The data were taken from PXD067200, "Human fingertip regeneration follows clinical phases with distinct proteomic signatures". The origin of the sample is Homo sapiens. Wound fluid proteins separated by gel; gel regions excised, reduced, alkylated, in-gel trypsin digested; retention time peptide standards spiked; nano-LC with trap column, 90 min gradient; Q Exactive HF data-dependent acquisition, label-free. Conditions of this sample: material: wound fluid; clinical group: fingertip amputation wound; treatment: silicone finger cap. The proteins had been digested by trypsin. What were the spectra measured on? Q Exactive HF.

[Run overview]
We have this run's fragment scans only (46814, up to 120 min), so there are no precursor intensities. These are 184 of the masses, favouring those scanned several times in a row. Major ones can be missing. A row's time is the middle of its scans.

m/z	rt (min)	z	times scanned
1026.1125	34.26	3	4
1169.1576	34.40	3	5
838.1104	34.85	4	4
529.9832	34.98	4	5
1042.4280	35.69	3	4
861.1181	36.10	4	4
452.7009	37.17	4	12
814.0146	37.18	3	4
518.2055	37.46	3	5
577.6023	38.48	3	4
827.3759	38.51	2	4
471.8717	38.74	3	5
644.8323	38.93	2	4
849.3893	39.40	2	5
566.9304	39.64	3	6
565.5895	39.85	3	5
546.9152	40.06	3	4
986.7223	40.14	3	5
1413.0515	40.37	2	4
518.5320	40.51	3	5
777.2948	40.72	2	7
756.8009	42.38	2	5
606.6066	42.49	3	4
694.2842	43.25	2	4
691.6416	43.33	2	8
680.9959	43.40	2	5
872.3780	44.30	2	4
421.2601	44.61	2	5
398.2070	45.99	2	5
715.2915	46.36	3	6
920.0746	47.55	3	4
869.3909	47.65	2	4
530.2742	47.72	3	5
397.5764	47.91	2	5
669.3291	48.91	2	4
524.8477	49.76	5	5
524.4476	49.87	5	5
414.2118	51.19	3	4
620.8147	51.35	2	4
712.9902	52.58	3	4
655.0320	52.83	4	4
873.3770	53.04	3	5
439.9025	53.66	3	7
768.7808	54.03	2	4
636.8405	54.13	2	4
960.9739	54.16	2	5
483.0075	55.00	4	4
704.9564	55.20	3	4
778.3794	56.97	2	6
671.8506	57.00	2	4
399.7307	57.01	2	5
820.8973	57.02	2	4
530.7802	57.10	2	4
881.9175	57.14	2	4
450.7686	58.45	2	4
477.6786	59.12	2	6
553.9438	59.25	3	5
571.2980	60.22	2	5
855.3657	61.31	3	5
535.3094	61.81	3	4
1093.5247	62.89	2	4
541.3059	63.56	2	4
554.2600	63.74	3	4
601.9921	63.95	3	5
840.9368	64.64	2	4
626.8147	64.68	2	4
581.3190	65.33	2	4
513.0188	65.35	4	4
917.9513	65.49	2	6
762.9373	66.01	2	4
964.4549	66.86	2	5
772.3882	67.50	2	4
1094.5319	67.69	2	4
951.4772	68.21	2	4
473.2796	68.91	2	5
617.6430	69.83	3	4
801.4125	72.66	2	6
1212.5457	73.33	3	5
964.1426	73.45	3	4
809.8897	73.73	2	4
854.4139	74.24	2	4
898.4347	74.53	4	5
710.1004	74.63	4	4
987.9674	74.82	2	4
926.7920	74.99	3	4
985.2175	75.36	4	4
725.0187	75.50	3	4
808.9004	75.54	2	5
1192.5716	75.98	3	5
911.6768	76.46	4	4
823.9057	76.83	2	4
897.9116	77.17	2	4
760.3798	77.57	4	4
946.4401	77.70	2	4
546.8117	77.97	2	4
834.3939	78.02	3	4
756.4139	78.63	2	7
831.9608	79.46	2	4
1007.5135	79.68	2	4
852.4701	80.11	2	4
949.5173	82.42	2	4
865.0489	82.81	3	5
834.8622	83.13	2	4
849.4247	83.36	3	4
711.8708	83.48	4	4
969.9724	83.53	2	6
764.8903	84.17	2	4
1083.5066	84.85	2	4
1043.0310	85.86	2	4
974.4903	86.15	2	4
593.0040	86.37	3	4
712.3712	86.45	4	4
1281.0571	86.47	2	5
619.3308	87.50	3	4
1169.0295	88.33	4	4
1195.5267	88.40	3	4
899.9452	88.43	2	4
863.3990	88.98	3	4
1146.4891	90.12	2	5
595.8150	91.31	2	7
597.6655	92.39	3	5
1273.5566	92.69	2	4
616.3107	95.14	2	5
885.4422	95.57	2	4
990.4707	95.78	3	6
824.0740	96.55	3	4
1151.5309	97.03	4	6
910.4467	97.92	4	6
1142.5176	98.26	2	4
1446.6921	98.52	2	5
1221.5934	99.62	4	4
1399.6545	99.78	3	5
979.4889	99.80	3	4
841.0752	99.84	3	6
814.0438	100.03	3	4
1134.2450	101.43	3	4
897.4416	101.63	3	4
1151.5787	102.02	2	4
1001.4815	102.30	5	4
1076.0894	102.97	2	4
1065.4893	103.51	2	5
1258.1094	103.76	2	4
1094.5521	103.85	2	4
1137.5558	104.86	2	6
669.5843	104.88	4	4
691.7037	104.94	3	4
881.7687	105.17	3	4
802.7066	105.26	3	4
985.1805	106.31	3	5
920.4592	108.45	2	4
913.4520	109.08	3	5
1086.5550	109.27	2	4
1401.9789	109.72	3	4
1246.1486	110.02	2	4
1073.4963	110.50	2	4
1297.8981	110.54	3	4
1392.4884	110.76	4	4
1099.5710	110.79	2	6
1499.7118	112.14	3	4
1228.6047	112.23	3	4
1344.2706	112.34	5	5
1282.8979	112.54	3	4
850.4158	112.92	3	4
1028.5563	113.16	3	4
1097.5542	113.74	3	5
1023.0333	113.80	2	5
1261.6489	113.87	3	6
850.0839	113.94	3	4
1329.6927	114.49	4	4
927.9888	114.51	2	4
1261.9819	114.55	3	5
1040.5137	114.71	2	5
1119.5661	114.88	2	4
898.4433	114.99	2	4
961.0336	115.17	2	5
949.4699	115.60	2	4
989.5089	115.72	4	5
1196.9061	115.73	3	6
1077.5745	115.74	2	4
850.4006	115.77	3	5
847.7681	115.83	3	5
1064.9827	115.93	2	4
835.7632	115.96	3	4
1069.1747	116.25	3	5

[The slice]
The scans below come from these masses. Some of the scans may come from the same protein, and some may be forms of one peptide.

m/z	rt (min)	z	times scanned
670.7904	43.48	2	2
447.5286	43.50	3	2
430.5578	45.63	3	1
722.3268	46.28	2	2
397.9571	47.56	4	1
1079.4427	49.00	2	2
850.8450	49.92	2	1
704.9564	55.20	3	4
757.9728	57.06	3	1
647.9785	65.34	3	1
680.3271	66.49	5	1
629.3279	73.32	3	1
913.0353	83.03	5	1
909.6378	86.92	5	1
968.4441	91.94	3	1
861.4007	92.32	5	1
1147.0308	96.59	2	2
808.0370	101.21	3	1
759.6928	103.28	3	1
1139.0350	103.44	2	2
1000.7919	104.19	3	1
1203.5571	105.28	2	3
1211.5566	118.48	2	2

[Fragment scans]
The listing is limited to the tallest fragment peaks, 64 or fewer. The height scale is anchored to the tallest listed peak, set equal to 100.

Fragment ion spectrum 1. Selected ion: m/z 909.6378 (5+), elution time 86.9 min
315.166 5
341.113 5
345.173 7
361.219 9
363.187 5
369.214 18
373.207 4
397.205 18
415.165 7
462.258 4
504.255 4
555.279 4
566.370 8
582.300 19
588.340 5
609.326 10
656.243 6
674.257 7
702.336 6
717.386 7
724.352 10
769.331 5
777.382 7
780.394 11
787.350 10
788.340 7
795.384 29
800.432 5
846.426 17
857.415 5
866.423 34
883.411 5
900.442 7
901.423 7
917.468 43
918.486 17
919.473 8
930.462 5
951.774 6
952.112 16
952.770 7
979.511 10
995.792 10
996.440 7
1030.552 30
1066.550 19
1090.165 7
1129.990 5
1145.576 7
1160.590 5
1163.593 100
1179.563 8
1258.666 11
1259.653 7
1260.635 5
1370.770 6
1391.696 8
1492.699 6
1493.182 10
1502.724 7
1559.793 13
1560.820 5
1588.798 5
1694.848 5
Match: LKEC(cam)C(cam)EKPLLEK(me3)SHC(cam)IAEVENDEMPADLPSLAADFVESK [very weak]; else LKEC(cam)C(cam)EK(me3)PLLEKSHC(cam)IAEVENDEMPADLPSLAADFVESK [very weak]; else LK(me3)EC(cam)C(cam)EKPLLEKSHC(cam)IAEVENDEMPADLPSLAADFVESK [very weak]
Protein: Albumin (ALB, P02768), if the peptide is right
Annotated peaks (first sequence): 345.173: y3-H2O+; 363.187: y3+; 369.214: PSLA internal; 397.205: PADL internal; 415.165: MPAD internal; 462.258: y4+; 555.279: PSLAAD internal; 582.300: y11++; 609.326: y5+; 674.257: b5-NH3+; 724.352: y6+; 777.382: y7-H2O+; 780.394: y15++; 795.384: y7+; 866.423: y8+; 901.423: y17-H2O++; 952.112: b23+++; 979.511: y9+; 995.792: b24+++; 1066.550: y10+; 1090.165: b27+++; 1145.576: y11-H2O+; 1163.593: y11+; 1258.666: y12-H2O+; 1259.653: y12-NH3+; 1391.696: y13+; 1493.182: b24++; 1559.793: y15+

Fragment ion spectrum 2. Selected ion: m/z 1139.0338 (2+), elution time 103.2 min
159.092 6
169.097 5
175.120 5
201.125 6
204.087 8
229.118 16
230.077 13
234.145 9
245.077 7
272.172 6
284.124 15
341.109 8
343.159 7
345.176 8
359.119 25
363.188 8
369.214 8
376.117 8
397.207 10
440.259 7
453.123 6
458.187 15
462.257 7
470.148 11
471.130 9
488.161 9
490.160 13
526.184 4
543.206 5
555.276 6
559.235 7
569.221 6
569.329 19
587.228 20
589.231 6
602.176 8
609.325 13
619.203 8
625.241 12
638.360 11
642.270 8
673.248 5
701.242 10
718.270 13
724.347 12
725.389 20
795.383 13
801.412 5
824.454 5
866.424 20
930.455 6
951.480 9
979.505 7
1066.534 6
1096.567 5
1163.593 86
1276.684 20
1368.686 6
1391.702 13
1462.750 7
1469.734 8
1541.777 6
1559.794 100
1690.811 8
Match: VENDEMPADLPSLAADFVESK [very strong]
Protein: Albumin (ALB, P02768)
Annotated peaks: 169.097: PA internal; 201.125: a2+; 229.118: b2+; 230.077: ND internal; 234.145: y2+; 245.077: DE internal; 284.124: PAD internal; 341.109: END-H2O internal; 343.159: b3+; 345.176: y3-H2O+; 359.119: END internal; 363.188: y3+; 369.214: PSLA internal; 376.117: DEM internal; 397.207: PADL internal; 458.187: b4+; 462.257: y4+; 488.161: ENDE internal; 490.160: NDEM internal; 555.276: PSLAAD internal; 559.235: a5+; 569.221: b5-H2O+; 587.228: b5+; 609.325: y5+; 701.242: b6-NH3+; 718.270: b6+; 724.347: y6+; 795.383: y7+; 866.424: y8+; 979.505: y9+; 1066.534: y10+; 1163.593: y11+; 1276.684: y12+; 1391.702: y13+; 1462.750: y14+; 1541.777: y15-H2O+; 1559.794: y15+; 1690.811: y16+

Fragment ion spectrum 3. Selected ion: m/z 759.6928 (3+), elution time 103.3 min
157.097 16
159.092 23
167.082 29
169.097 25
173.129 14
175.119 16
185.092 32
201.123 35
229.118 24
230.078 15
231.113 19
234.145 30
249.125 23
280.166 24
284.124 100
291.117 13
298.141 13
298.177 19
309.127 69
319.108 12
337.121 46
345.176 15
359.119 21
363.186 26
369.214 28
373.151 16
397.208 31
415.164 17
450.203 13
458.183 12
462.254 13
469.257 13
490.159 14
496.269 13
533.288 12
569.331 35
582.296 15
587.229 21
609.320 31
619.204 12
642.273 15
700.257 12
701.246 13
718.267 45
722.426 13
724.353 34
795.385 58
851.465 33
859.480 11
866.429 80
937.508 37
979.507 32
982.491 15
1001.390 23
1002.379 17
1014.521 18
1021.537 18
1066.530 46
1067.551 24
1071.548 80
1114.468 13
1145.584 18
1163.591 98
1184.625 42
Same neutral mass as scan 2, in a different charge state and at about the same time. Recurring here: scan 2's y4+, y5+, y6+, y7+, y8+, y9+, y10+ and y11+.
Match: VENDEMPADLPSLAADFVESK [very strong]
Protein: Albumin (ALB, P02768)
Annotated peaks: 201.123: a2+; 229.118: b2+; 234.145: y2+; 280.166: LPS-H2O internal; 284.124: PAD internal; 298.177: LPS internal; 345.176: y3-H2O+; 359.119: END internal; 363.186: y3+; 369.214: PSLA internal; 397.208: PADL internal; 415.164: MPAD internal; 458.183: b4+; 462.254: y4+; 490.159: NDEM internal; 582.296: y11++; 587.229: b5+; 609.320: y5+; 700.257: b6-H2O+; 701.246: b6-NH3+; 718.267: b6+; 724.353: y6+; 795.385: y7+; 866.429: y8+; 979.507: y9+; 1001.390: b9+; 1066.530: y10+; 1114.468: b10+; 1145.584: y11-H2O+; 1163.591: y11+

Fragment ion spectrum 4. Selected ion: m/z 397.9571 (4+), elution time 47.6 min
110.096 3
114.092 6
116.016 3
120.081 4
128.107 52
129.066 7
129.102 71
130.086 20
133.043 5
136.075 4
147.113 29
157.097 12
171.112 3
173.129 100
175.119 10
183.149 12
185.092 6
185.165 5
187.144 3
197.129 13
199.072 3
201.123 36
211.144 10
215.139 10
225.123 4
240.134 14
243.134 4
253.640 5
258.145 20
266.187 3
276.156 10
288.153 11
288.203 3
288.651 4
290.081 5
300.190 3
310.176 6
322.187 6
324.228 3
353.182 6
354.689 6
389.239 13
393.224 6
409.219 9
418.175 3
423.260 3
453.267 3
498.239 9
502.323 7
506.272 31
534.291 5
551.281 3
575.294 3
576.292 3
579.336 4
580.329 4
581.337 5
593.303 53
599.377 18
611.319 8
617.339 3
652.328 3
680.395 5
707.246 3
Match: (ac)-LKEC(cam)C(cam)EKPLLEK [very weak]
Protein: Albumin (ALB, P02768), if the peptide is right
Annotated peaks: 128.107: a1+; 129.102: y1-H2O+; 130.086: y1-NH3+; 133.043: Imm-C(cam); 147.113: y1+; 258.145: y2-H2O+; 266.187: b2-H2O+; 276.156: y2+; 300.190: y5++; 324.228: PLL internal; 389.239: y3+; 418.175: KEC(cam) internal; 453.267: PLLE internal; 502.323: y4+; 599.377: y5+

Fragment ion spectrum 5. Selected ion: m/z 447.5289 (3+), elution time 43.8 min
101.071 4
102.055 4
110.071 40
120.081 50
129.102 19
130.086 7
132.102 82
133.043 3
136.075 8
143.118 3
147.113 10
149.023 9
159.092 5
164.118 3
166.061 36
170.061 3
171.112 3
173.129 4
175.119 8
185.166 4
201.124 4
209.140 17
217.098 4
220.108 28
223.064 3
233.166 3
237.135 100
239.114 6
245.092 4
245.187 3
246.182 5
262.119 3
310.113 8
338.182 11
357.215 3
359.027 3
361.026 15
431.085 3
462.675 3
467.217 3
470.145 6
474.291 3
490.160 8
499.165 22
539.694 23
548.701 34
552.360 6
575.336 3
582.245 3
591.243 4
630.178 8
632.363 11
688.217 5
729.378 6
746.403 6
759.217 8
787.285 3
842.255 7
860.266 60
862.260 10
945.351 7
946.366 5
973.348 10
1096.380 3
Match: VHTEC(cam)C(cam)HGDLL [very strong]
Protein: Albumin (ALB, P02768)
Annotated peaks: 102.055: Imm-E; 110.071: Imm-H; 132.102: y1+; 133.043: Imm-C(cam); 209.140: a2+; 237.135: b2+; 239.114: HT internal; 245.187: y2+; 310.113: HGD internal; 338.182: b3+; 462.675: b7++; 470.145: C(cam)HGD internal; 539.694: b9-H2O++; 548.701: b9++; 787.285: b6+

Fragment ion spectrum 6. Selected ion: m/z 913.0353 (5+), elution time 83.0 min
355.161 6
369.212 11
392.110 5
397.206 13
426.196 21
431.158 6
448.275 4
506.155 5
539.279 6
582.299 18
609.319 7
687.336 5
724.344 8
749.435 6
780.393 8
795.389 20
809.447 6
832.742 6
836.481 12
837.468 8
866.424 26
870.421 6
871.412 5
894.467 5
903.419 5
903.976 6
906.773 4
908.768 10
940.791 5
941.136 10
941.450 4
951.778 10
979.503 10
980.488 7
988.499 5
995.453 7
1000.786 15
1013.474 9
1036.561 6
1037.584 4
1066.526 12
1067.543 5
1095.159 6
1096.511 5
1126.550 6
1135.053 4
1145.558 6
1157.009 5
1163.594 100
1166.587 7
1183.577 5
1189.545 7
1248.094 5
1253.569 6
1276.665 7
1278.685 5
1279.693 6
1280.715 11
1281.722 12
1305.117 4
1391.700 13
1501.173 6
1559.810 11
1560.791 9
Match: (carb)-LKEC(cam)C(cam)EKPLLEKSHC(cam)IAEVENDEM(ox)PADLPSLAADFVESK [very weak]; else LK(carb)EC(cam)C(cam)EKPLLEKSHC(cam)IAEVENDEM(ox)PADLPSLAADFVESK [very weak]
Protein: Albumin (ALB, P02768), if the peptide is right
Annotated peaks (first sequence): 369.212: PSLA internal; 392.110: DEM(ox) internal; 397.206: b3-NH3+; 431.158: M(ox)PAD internal; 506.155: NDEM(ox) internal; 582.299: y11++; 609.319: y5+; 724.344: y6+; 780.393: y15++; 795.389: y7+; 866.424: y8+; 979.503: y9+; 1066.526: y10+; 1126.550: b18-NH3++; 1135.053: b18++; 1163.594: y11+; 1183.577: b9-H2O+; 1276.665: y12+; 1391.700: y13+; 1559.810: y15+

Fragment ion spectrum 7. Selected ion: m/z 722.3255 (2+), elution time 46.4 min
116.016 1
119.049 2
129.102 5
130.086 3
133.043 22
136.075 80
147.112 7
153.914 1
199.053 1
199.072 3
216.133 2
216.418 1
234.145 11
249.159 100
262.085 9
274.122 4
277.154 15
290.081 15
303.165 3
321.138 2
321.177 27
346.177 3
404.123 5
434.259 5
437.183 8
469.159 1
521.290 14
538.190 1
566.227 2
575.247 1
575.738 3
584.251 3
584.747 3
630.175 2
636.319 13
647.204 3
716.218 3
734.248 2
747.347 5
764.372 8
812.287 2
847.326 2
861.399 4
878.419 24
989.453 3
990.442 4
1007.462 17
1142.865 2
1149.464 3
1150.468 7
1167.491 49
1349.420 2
Match: YIC(cam)ENQDSISSK [very strong]
Protein: Albumin (ALB, P02768)
Annotated peaks: 129.102: y1-H2O+; 130.086: y1-NH3+; 133.043: Imm-C(cam); 136.075: Imm-Y; 147.112: y1+; 216.133: y2-H2O+; 234.145: y2+; 249.159: a2+; 262.085: C(cam)E-CO internal; 274.122: IC(cam) internal; 277.154: b2+; 290.081: C(cam)E internal; 303.165: y3-H2O+; 321.177: y3+; 404.123: C(cam)EN internal; 434.259: y4+; 437.183: b3+; 521.290: y5+; 566.227: b4+; 575.247: y10-H2O++; 575.738: y10-NH3++; 584.251: y10++; 636.319: y6+; 747.347: y7-NH3+; 764.372: y7+; 861.399: y8-NH3+; 878.419: y8+; 989.453: y9-H2O+; 990.442: y9-NH3+; 1007.462: y9+; 1150.468: y10-NH3+; 1167.491: y10+

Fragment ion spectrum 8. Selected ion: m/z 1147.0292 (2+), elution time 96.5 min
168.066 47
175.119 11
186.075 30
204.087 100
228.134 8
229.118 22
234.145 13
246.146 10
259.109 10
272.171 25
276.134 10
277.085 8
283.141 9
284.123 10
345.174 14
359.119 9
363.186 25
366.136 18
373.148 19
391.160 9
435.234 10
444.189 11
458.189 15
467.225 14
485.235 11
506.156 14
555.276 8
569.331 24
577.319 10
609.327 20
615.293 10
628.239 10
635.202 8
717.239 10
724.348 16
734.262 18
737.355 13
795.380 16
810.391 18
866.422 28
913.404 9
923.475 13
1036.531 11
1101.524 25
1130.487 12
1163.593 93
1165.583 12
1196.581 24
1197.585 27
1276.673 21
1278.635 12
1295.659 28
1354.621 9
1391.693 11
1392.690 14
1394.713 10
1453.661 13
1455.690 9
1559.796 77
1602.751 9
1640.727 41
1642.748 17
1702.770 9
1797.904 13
Compared with scan 3, this peptide measures about 15.99 Da heavier. Recurring here: scan 3's b4+, y2+, y3+, y5+, y6+, y7+, y8+ and y11+. Moved by the same mass: scan 3's b6+ to 734.262.
Match: VENDEM(ox)PADLPSLAADFVESK [very strong]
Protein: Albumin (ALB, P02768)
Annotated peaks: 229.118: b2+; 234.145: y2+; 284.123: PAD internal; 345.174: y3-H2O+; 359.119: END internal; 363.186: y3+; 458.189: b4+; 506.156: NDEM(ox) internal; 555.276: PSLAAD internal; 609.327: y5+; 717.239: b6-NH3+; 724.348: y6+; 734.262: b6+; 795.380: y7+; 866.422: y8+; 1163.593: y11+; 1276.673: y12+; 1391.693: y13+; 1392.690: y13+ isotope; 1559.796: y15+

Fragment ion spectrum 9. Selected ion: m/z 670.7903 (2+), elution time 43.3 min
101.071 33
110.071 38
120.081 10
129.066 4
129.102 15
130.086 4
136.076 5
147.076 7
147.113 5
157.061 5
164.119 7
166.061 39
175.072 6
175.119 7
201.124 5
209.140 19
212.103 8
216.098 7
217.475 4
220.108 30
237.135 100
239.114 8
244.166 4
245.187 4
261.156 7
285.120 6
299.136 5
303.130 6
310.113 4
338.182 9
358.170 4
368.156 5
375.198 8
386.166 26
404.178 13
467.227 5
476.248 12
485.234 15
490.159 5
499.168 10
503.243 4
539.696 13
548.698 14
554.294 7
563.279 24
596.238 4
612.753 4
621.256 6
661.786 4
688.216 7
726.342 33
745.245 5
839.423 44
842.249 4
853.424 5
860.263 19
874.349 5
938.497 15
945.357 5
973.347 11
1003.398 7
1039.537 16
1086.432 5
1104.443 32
Same neutral mass as scan 5, in a different charge state. The peaks in common include scan 5's b2+, b3+, b9++ and y2+.
Match: VHTEC(cam)C(cam)HGDLL [very strong]
Protein: Albumin (ALB, P02768)
Annotated peaks: 110.071: Imm-H; 209.140: a2+; 237.135: b2+; 245.187: y2+; 310.113: HGD internal; 338.182: b3+; 368.156: HTE internal; 467.227: b4+; 539.696: b9-H2O++; 548.698: b9++; 554.294: y5+; 596.238: b10-H2O++; 621.256: y10++; 661.786: prec-H2O++; 874.349: y7+; 1003.398: y8+; 1086.432: y9-H2O+; 1104.443: y9+

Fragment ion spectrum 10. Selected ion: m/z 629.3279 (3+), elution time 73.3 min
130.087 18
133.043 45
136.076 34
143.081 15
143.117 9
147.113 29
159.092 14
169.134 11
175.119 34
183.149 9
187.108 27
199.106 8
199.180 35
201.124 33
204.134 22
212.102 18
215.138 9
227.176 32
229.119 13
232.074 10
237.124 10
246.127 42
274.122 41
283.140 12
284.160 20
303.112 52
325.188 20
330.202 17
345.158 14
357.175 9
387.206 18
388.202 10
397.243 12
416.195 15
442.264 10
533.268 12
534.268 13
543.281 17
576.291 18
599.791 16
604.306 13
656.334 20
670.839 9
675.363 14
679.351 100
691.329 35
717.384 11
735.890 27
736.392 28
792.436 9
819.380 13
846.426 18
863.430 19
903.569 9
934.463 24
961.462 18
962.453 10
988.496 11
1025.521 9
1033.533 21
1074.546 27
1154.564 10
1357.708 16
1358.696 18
Match: AAC(cam)LLPK(cm)LDELRDEGK [moderate]
Protein: Albumin (ALB, P02768), if the peptide is right
Annotated peaks: 130.087: y1-NH3+; 133.043: Imm-C(cam); 143.081: b2+; 147.113: y1+; 187.108: y2-NH3+; 204.134: y2+; 303.112: b3+; 345.158: AC(cam)L internal; 387.206: C(cam)LL internal; 388.202: a4+; 397.243: LPK(cm) internal; 416.195: b4+; 576.291: b10-H2O++; 604.306: y5+; 670.839: y11-NH3++; 679.351: y11++; 717.384: y6+; 735.890: y12++; 736.392: y12++ isotope; 792.436: y13++; 846.426: y7+; 961.462: y8+; 1074.546: y9+; 1357.708: y11+

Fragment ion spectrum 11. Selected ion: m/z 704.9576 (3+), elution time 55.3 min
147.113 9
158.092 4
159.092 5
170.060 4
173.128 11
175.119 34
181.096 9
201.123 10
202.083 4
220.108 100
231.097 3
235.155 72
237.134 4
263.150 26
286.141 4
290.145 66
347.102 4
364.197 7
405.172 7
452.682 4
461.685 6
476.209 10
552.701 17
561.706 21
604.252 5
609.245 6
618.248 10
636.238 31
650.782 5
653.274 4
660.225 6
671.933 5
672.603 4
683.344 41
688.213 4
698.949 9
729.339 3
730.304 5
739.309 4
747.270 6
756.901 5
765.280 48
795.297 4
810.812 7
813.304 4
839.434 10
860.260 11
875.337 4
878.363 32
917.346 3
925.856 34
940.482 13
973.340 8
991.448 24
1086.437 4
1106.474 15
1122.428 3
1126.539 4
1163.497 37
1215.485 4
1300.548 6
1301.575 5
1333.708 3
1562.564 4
Match: (+26)-VHTEC(cam)C(cam)HGDLLEC(cam)ADDR [strong]
Protein: Albumin (ALB, P02768)
Annotated peaks: 158.092: y1-NH3+; 175.119: y1+; 231.097: TE internal; 235.155: a2+; 263.150: b2+; 286.141: GDL internal; 290.145: y2+; 347.102: C(cam)AD internal; 364.197: b3+; 405.172: y3+; 476.209: y4+; 552.701: b9-H2O++; 561.706: b9++; 609.245: b10-H2O++; 618.248: b10++; 636.238: y5+; 650.782: y11++; 653.274: b5+; 698.949: prec-H2O+++; 730.304: b12-H2O++; 739.309: b12++; 747.270: y6-H2O+; 765.280: y6+; 795.297: b6-H2O+; 810.812: y13++; 813.304: b6+; 875.337: y14++; 878.363: y7+; 917.346: y15-NH3++; 925.856: y15++; 991.448: y8+; 1106.474: y9+; 1163.497: y10+; 1300.548: y11+

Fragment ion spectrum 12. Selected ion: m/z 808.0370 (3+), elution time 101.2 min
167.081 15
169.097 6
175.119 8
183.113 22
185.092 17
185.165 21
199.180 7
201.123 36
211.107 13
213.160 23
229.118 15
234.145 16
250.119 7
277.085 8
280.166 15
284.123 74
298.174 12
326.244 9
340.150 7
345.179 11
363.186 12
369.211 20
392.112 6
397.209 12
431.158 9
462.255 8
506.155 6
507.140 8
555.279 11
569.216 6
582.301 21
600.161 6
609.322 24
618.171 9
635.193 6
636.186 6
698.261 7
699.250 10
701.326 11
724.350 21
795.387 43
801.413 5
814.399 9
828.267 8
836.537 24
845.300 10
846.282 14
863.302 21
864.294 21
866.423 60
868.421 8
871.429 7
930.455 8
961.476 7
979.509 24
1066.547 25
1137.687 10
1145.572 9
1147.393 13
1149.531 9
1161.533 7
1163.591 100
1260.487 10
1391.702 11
Relative to scan 8, the neutral mass is about 129.05 Da heavier. The peaks in common include that scan's y2+, y3+, y5+, y6+, y7+, y8+, y11+ and y13+. Moved by the same mass: that scan's b6+ to 863.302 (b7+ here).
Match: EVENDEM(ox)PADLPSLAADFVESK [very strong]
Protein: Albumin (ALB, P02768)
Annotated peaks: 167.081: PS-H2O internal; 169.097: PA internal; 185.092: PS internal; 201.123: a2+; 211.107: b2-H2O+; 229.118: b2+; 234.145: y2+; 277.085: EM(ox) internal; 280.166: LPS-H2O internal; 284.123: PAD internal; 298.174: LPS internal; 340.150: b3-H2O+; 345.179: y3-H2O+; 363.186: y3+; 369.211: PSLA internal; 392.112: DEM(ox) internal; 397.209: PADL internal; 431.158: M(ox)PAD internal; 462.255: y4+; 506.155: NDEM(ox) internal; 555.279: PSLAAD internal; 569.216: b5-H2O+; 582.301: y11++; 609.322: y5+; 698.261: b6-H2O+; 699.250: b6-NH3+; 724.350: y6+; 795.387: y7+; 845.300: b7-H2O+; 846.282: b7-NH3+; 863.302: b7+; 866.423: y8+; 979.509: y9+; 1066.547: y10+; 1145.572: y11-H2O+; 1163.591: y11+; 1391.702: y13+

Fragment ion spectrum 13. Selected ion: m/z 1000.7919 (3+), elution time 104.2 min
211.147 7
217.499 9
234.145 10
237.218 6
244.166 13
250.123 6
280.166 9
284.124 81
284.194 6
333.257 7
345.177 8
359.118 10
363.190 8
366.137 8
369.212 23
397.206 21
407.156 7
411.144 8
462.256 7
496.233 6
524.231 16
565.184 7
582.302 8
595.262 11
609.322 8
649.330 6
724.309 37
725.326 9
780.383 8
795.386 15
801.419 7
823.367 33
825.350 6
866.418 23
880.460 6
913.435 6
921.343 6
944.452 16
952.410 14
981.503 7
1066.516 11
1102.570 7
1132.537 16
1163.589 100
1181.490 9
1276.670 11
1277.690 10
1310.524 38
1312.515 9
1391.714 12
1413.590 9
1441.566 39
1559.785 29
Relative to scan 3, the neutral mass is about 723.30 Da heavier. The peaks in common include that scan's y2+, y3+, y4+, y5+, y7+, y8+, y11+ and y11++. Shifted by that mass: that scan's b2+ to 952.410 (b8+ here), b4+ to 1181.490 (b10+ here), b5+ to 1310.524 (b11+ here), b6+ to 1441.566 (b12+ here).
Match: (+26)-SHC(cam)IAEVENDEMPADLPSLAADFVESK [strong]
Protein: Albumin (ALB, P02768)
Annotated peaks: 234.145: y2+; 284.124: PAD internal; 345.177: y3-H2O+; 359.118: END internal; 363.190: y3+; 369.212: PSLA internal; 397.206: PADL internal; 411.144: b3+; 462.256: y4+; 496.233: a4+; 524.231: b4+; 582.302: y11++; 595.262: b5+; 609.322: y5+; 724.309: b6+; 795.386: y7+; 823.367: b7+; 866.418: y8+; 952.410: b8+; 1163.589: y11+; 1181.490: b10+; 1276.670: y12+; 1310.524: b11+; 1391.714: y13+; 1441.566: b12+; 1559.785: y15+

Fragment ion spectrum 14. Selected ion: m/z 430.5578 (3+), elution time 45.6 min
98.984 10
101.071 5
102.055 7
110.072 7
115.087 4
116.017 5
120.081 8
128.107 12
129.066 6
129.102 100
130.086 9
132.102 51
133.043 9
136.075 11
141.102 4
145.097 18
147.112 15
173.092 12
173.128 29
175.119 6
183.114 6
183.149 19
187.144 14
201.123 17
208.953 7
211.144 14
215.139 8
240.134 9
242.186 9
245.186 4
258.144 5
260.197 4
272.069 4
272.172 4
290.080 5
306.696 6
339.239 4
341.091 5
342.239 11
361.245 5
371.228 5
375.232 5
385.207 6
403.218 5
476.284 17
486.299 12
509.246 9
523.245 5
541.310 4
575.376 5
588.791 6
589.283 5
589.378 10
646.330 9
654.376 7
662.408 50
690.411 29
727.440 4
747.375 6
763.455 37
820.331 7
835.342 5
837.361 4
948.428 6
Match: LKEC(cam)C(cam)EKPLL [strong]
Protein: Albumin (ALB, P02768)
Annotated peaks: 102.055: Imm-E; 132.102: y1+; 133.043: Imm-C(cam); 242.186: b2+; 245.186: y2+; 342.239: y3+; 371.228: b3+; 523.245: b8++; 588.791: y9++; 820.331: b6+; 948.428: b7+

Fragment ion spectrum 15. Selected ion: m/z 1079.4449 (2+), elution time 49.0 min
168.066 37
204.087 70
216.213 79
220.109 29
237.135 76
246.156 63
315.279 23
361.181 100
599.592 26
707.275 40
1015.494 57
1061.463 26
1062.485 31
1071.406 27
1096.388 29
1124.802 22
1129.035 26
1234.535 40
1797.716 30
Match: VHTEC(cam)C(cam)HGDLLEC(cam)ADDRA [strong]
Protein: Albumin (ALB, P02768)
Annotated peaks: 237.135: b2+; 246.156: y2+; 361.181: y3+; 707.275: y6+; 1062.485: y9+; 1096.388: b9+; 1234.535: y11+; 1797.716: b15+

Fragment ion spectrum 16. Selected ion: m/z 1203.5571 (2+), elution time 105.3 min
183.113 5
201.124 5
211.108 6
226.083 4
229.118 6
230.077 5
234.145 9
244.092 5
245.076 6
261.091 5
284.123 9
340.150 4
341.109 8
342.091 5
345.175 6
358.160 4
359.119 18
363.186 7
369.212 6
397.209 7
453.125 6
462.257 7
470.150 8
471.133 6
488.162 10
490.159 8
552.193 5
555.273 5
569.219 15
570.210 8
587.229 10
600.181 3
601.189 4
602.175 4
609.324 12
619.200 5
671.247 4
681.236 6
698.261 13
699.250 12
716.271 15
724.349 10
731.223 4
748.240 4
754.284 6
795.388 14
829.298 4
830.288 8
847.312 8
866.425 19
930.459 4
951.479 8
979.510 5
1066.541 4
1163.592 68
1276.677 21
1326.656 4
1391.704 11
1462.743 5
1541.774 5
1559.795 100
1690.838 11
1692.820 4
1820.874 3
Relative to scan 12, this peptide measures about 15.99 Da lighter. Recurring here: that scan's y5+, y6+, y7+, y8+, y9+, y10+, y11+ and y13+. Moved by the same mass: scan 12's b7+ to 847.312.
Match: EVENDEMPADLPSLAADFVESK [very strong]
Protein: Albumin (ALB, P02768)
Annotated peaks: 201.124: a2+; 211.108: b2-H2O+; 226.083: EN-H2O internal; 229.118: b2+; 230.077: ND internal; 234.145: y2+; 244.092: EN internal; 245.076: DE internal; 261.091: EM internal; 284.123: PAD internal; 340.150: b3-H2O+; 341.109: END-H2O internal; 345.175: y3-H2O+; 358.160: b3+; 359.119: END internal; 363.186: y3+; 369.212: PSLA internal; 397.209: PADL internal; 462.257: y4+; 488.162: ENDE internal; 490.159: NDEM internal; 555.273: PSLAAD internal; 569.219: b5-H2O+; 587.229: b5+; 609.324: y5+; 698.261: b6-H2O+; 699.250: b6-NH3+; 716.271: b6+; 724.349: y6+; 795.388: y7+; 829.298: b7-H2O+; 830.288: b7-NH3+; 847.312: b7+; 866.425: y8+; 979.510: y9+; 1066.541: y10+; 1163.592: y11+; 1276.677: y12+; 1391.704: y13+; 1462.743: y14+; 1541.774: y15-H2O+; 1559.795: y15+; 1690.838: y16+

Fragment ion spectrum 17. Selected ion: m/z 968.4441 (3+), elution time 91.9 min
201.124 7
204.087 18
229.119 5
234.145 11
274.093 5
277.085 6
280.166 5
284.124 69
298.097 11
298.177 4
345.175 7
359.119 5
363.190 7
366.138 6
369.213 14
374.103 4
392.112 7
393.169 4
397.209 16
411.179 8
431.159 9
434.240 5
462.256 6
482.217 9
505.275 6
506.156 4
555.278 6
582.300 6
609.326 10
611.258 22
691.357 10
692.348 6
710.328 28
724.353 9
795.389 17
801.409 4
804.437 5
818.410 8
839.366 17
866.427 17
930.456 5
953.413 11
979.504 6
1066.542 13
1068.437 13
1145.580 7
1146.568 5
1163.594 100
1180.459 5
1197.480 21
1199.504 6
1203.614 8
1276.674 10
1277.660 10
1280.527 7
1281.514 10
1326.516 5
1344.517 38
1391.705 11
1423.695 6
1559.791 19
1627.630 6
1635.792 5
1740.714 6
Compared with scan 12, the neutral mass is about 481.22 Da heavier. Shared peaks include scan 12's y6+, y7+, y8+, y9+, y10+, y11+, y11++ and y13+. Shifted by that mass: that scan's b2+ to 710.328 (b6+ here), b7+ to 1344.517 (b11+ here).
Match: HC(cam)IAEVENDEM(ox)PADLPSLAADFVESK [very strong]
Protein: Albumin (ALB, P02768)
Annotated peaks: 201.124: SL internal; 229.119: EV internal; 234.145: y2+; 277.085: EM(ox) internal; 280.166: LPS-H2O internal; 284.124: PAD internal; 298.097: b2+; 298.177: LPS internal; 345.175: y3-H2O+; 359.119: END internal; 363.190: y3+; 369.213: PSLA internal; 374.103: DEM(ox)-H2O internal; 392.112: DEM(ox) internal; 393.169: b3-H2O+; 397.209: PADL internal; 411.179: b3+; 431.159: M(ox)PAD internal; 462.256: y4+; 482.217: b4+; 506.156: NDEM(ox) internal; 555.278: PSLAAD internal; 582.300: y11++; 609.326: y5+; 611.258: b5+; 710.328: b6+; 724.353: y6+; 795.389: y7+; 839.366: b7+; 866.427: y8+; 953.413: b8+; 979.504: y9+; 1066.542: y10+; 1068.437: b9+; 1145.580: y11-H2O+; 1146.568: y11-NH3+; 1163.594: y11+; 1180.459: b10-NH3+; 1197.480: b10+; 1276.674: y12+; 1280.527: b11-CH4SO+; 1326.516: b11-H2O+; 1344.517: b11+; 1391.705: y13+; 1559.791: y15+; 1627.630: b14+; 1740.714: b15+

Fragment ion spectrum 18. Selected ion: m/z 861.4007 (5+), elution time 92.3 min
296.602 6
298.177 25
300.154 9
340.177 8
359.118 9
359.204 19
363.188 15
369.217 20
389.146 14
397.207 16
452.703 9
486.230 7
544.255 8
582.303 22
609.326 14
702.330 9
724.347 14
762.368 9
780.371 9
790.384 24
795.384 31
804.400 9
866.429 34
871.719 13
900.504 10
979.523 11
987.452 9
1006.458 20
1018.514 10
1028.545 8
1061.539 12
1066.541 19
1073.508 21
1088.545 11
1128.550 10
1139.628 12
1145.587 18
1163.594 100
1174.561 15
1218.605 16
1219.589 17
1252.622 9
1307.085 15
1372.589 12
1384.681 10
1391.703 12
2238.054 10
Match: EC(cam)C(cam)EK(me3)PLLEKSHC(cam)IAEVENDEMPADLPSLAADFVESK [very weak]; else EC(cam)C(cam)EKPLLEK(me3)SHC(cam)IAEVENDEMPADLPSLAADFVESK [very weak]
Protein: Albumin (ALB, P02768), if the peptide is right
Annotated peaks (first sequence): 298.177: LPS internal; 300.154: AEV internal; 359.118: END internal; 363.188: y3+; 397.207: PADL internal; 582.303: y11++; 609.326: y5+; 724.347: y6+; 790.384: b19+++; 795.384: y7+; 866.429: y8+; 871.719: b21+++; 979.523: y9+; 1066.541: y10+; 1145.587: y11-H2O+; 1163.594: y11+; 1307.085: b21++; 1372.589: b22++; 1391.703: y13+; 2238.054: b18-NH3+

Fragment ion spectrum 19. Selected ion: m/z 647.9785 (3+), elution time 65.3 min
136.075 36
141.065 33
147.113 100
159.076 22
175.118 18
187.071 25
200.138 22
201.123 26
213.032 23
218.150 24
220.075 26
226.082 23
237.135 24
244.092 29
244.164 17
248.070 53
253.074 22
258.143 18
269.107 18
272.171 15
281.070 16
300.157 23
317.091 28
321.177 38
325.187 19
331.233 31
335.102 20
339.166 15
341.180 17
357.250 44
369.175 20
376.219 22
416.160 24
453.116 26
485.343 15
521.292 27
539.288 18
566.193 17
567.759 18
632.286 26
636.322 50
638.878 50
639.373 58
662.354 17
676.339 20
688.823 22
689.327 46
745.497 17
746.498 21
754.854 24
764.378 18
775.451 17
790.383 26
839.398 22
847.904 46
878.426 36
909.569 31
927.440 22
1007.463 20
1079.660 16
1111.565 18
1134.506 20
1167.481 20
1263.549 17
Against scan 7, this peptide measures about 498.28 Da heavier. The peaks in common include scan 7's y1+, y3+, y5+, y6+, y7+, y8+ and y9+.
Match: ADLAKYIC(cam)ENQDSISSK [very strong]
Protein: Albumin (ALB, P02768)
Annotated peaks: 136.075: Imm-Y; 147.113: y1+; 159.076: a2+; 187.071: b2+; 300.157: b3+; 321.177: y3+; 521.292: y5+; 636.322: y6+; 662.354: b6+; 764.378: y7+; 878.426: y8+; 927.440: y16-NH3++; 1007.463: y9+; 1263.549: y11-NH3+

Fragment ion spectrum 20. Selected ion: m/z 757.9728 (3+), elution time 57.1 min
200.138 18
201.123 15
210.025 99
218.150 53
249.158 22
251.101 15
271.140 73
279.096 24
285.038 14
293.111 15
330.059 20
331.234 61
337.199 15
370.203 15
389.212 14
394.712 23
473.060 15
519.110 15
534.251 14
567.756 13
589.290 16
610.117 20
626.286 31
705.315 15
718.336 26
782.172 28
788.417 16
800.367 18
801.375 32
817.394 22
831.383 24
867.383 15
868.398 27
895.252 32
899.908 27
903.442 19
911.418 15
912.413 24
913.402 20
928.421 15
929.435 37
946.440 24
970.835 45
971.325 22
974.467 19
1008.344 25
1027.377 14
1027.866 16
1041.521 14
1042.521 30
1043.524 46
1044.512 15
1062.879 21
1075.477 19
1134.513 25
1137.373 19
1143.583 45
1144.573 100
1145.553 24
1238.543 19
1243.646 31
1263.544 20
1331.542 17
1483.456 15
Match: EC(cam)C(cam)HGDLLEC(cam)ADDRADLAK + an aluminium ion in place of three protons (+23.958 Da) (site open) [strong]
Protein: Albumin (ALB, P02768)
Annotated peaks: 200.138: y2-H2O+; 201.123: y2-NH3+; 218.150: y2+; 331.234: y3+; 337.199: y6++; 394.712: y7++; 567.756: y10++; 788.417: y7+; 831.383: y15++; 899.908: y16++; 903.442: y8+; 971.325: b16++; 974.467: y9+; 1027.866: b17++; 1134.513: y10+; 1263.544: y11+

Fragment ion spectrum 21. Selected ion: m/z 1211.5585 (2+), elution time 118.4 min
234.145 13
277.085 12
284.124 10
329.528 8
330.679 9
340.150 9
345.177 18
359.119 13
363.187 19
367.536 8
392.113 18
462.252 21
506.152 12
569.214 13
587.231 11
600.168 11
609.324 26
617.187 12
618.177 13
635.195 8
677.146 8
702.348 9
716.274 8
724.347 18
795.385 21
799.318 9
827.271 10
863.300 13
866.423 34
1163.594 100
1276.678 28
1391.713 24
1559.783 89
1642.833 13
Same neutral mass as scan 12, at another charge, but 17 min later. The peaks in common include scan 12's y3+, y4+, y5+, y6+, y7+, y8+, y11+ and y13+.
Match: EVENDEM(ox)PADLPSLAADFVESK [very strong]
Protein: Albumin (ALB, P02768)
Annotated peaks: 234.145: y2+; 277.085: EM(ox) internal; 284.124: PAD internal; 340.150: b3-H2O+; 345.177: y3-H2O+; 359.119: END internal; 363.187: y3+; 392.113: DEM(ox) internal; 462.252: y4+; 506.152: NDEM(ox) internal; 569.214: b5-H2O+; 587.231: b5+; 609.324: y5+; 716.274: b6+; 724.347: y6+; 795.385: y7+; 863.300: b7+; 866.423: y8+; 1163.594: y11+; 1276.678: y12+; 1391.713: y13+; 1559.783: y15+; 1642.833: y16-CH4SO+

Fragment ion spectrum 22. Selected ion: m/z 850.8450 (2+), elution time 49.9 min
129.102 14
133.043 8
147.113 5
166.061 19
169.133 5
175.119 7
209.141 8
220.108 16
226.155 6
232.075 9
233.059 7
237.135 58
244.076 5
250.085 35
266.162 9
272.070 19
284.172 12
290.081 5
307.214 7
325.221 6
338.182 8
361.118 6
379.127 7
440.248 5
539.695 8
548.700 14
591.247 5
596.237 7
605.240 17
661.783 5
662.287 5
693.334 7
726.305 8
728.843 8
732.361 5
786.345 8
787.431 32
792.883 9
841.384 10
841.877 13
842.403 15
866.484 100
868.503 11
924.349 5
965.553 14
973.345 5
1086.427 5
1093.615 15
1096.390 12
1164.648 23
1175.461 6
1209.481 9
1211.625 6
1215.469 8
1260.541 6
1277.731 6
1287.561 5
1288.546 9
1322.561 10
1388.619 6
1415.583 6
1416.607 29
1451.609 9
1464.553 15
Compared with scan 9, the neutral mass is about 360.11 Da heavier. Shared peaks include that scan's b2+, b3+ and b9++. Moved by the same mass: that scan's y9+ to 1464.553 (y12+ here).
Match: VHTEC(cam)C(cam)HGDLLEC(cam)A [very strong]
Protein: Albumin (ALB, P02768)
Annotated peaks: 133.043: Imm-C(cam); 209.141: a2+; 232.075: y2-H2O+; 237.135: b2+; 250.085: y2+; 338.182: b3+; 361.118: y3-H2O+; 379.127: y3+; 539.695: b9-H2O++; 548.700: b9++; 596.237: b10-H2O++; 605.240: b10++; 661.783: b11++; 662.287: b11++ isotope; 726.305: b12++; 924.349: b7+; 1096.390: b9+; 1209.481: b10+; 1322.561: b11+; 1451.609: b12+; 1464.553: y12+

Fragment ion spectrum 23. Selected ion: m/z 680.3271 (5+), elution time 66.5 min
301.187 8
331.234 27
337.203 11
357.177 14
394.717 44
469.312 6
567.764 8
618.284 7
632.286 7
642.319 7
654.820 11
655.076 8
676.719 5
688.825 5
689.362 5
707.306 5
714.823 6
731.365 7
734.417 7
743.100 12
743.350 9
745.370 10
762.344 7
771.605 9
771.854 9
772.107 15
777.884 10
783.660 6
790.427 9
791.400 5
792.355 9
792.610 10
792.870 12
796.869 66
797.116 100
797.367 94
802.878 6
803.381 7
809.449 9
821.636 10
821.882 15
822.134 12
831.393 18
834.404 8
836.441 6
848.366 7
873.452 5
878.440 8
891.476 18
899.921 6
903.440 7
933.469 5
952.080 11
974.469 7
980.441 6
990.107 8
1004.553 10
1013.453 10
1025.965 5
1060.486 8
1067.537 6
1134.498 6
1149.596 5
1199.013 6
Match: LVTDLTK(me3)VHTEC(cam)C(cam)HGDLLEC(cam)ADDRADLAK [very weak]
Protein: Albumin (ALB, P02768), if the peptide is right
Annotated peaks: 331.234: y3+; 337.203: y6++; 394.717: y7++; 567.764: y10++; 632.286: y11++; 676.719: prec-H2O^5; 688.825: y12++; 745.370: y13++; 783.660: y20+++; 791.400: b13-H2O++; 802.878: y14++; 803.381: y14++ isotope; 831.393: y15++; 899.921: y16++

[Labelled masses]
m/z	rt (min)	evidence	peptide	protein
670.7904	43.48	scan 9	VHTEC(cam)C(cam)HGDLL	ALB
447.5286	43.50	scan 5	VHTEC(cam)C(cam)HGDLL	ALB
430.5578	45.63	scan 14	LKEC(cam)C(cam)EKPLL	ALB
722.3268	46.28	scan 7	YIC(cam)ENQDSISSK	ALB
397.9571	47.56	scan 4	(ac)-LKEC(cam)C(cam)EKPLLEK (only a guess)	ALB, if the peptide is right
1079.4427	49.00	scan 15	VHTEC(cam)C(cam)HGDLLEC(cam)ADDRA	ALB
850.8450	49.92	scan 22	VHTEC(cam)C(cam)HGDLLEC(cam)A	ALB
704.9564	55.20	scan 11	(+26)-VHTEC(cam)C(cam)HGDLLEC(cam)ADDR	ALB
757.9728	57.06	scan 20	EC(cam)C(cam)HGDLLEC(cam)ADDRADLAK with an aluminium ion in place of three protons (+23.958 Da); the site is not settled	ALB
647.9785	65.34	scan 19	ADLAKYIC(cam)ENQDSISSK	ALB
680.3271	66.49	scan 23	LVTDLTK(me3)VHTEC(cam)C(cam)HGDLLEC(cam)ADDRADLAK (only a guess)	ALB, if the peptide is right
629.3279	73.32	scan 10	AAC(cam)LLPK(cm)LDELRDEGK (uncertain)	ALB, if the peptide is right
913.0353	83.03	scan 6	(carb)-LKEC(cam)C(cam)EKPLLEKSHC(cam)IAEVENDEM(ox)PADLPSLAADFVESK (only a guess)	ALB, if the peptide is right
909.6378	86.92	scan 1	LKEC(cam)C(cam)EKPLLEK(me3)SHC(cam)IAEVENDEMPADLPSLAADFVESK (only a guess)	ALB, if the peptide is right
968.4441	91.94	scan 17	HC(cam)IAEVENDEM(ox)PADLPSLAADFVESK	ALB
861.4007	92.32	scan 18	EC(cam)C(cam)EK(me3)PLLEKSHC(cam)IAEVENDEMPADLPSLAADFVESK (only a guess)	ALB, if the peptide is right
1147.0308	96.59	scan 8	VENDEM(ox)PADLPSLAADFVESK	ALB
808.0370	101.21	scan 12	EVENDEM(ox)PADLPSLAADFVESK	ALB
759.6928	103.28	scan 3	VENDEMPADLPSLAADFVESK	ALB
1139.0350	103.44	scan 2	VENDEMPADLPSLAADFVESK	ALB
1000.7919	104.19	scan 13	(+26)-SHC(cam)IAEVENDEMPADLPSLAADFVESK	ALB
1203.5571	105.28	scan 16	EVENDEMPADLPSLAADFVESK	ALB
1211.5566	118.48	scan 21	EVENDEM(ox)PADLPSLAADFVESK	ALB

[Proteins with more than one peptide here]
- Scans 2, 3, 5, 7, 8, 9, 11, 12, 13, 14, 15, 16, 17, 19, 20, 21 and 22: 12 peptides of Albumin (ALB, P02768). These scans cover residues 265-308 and 311-337 of its 609 residues. Scans 1, 4, 6, 10, 18 and 23 may belong here too.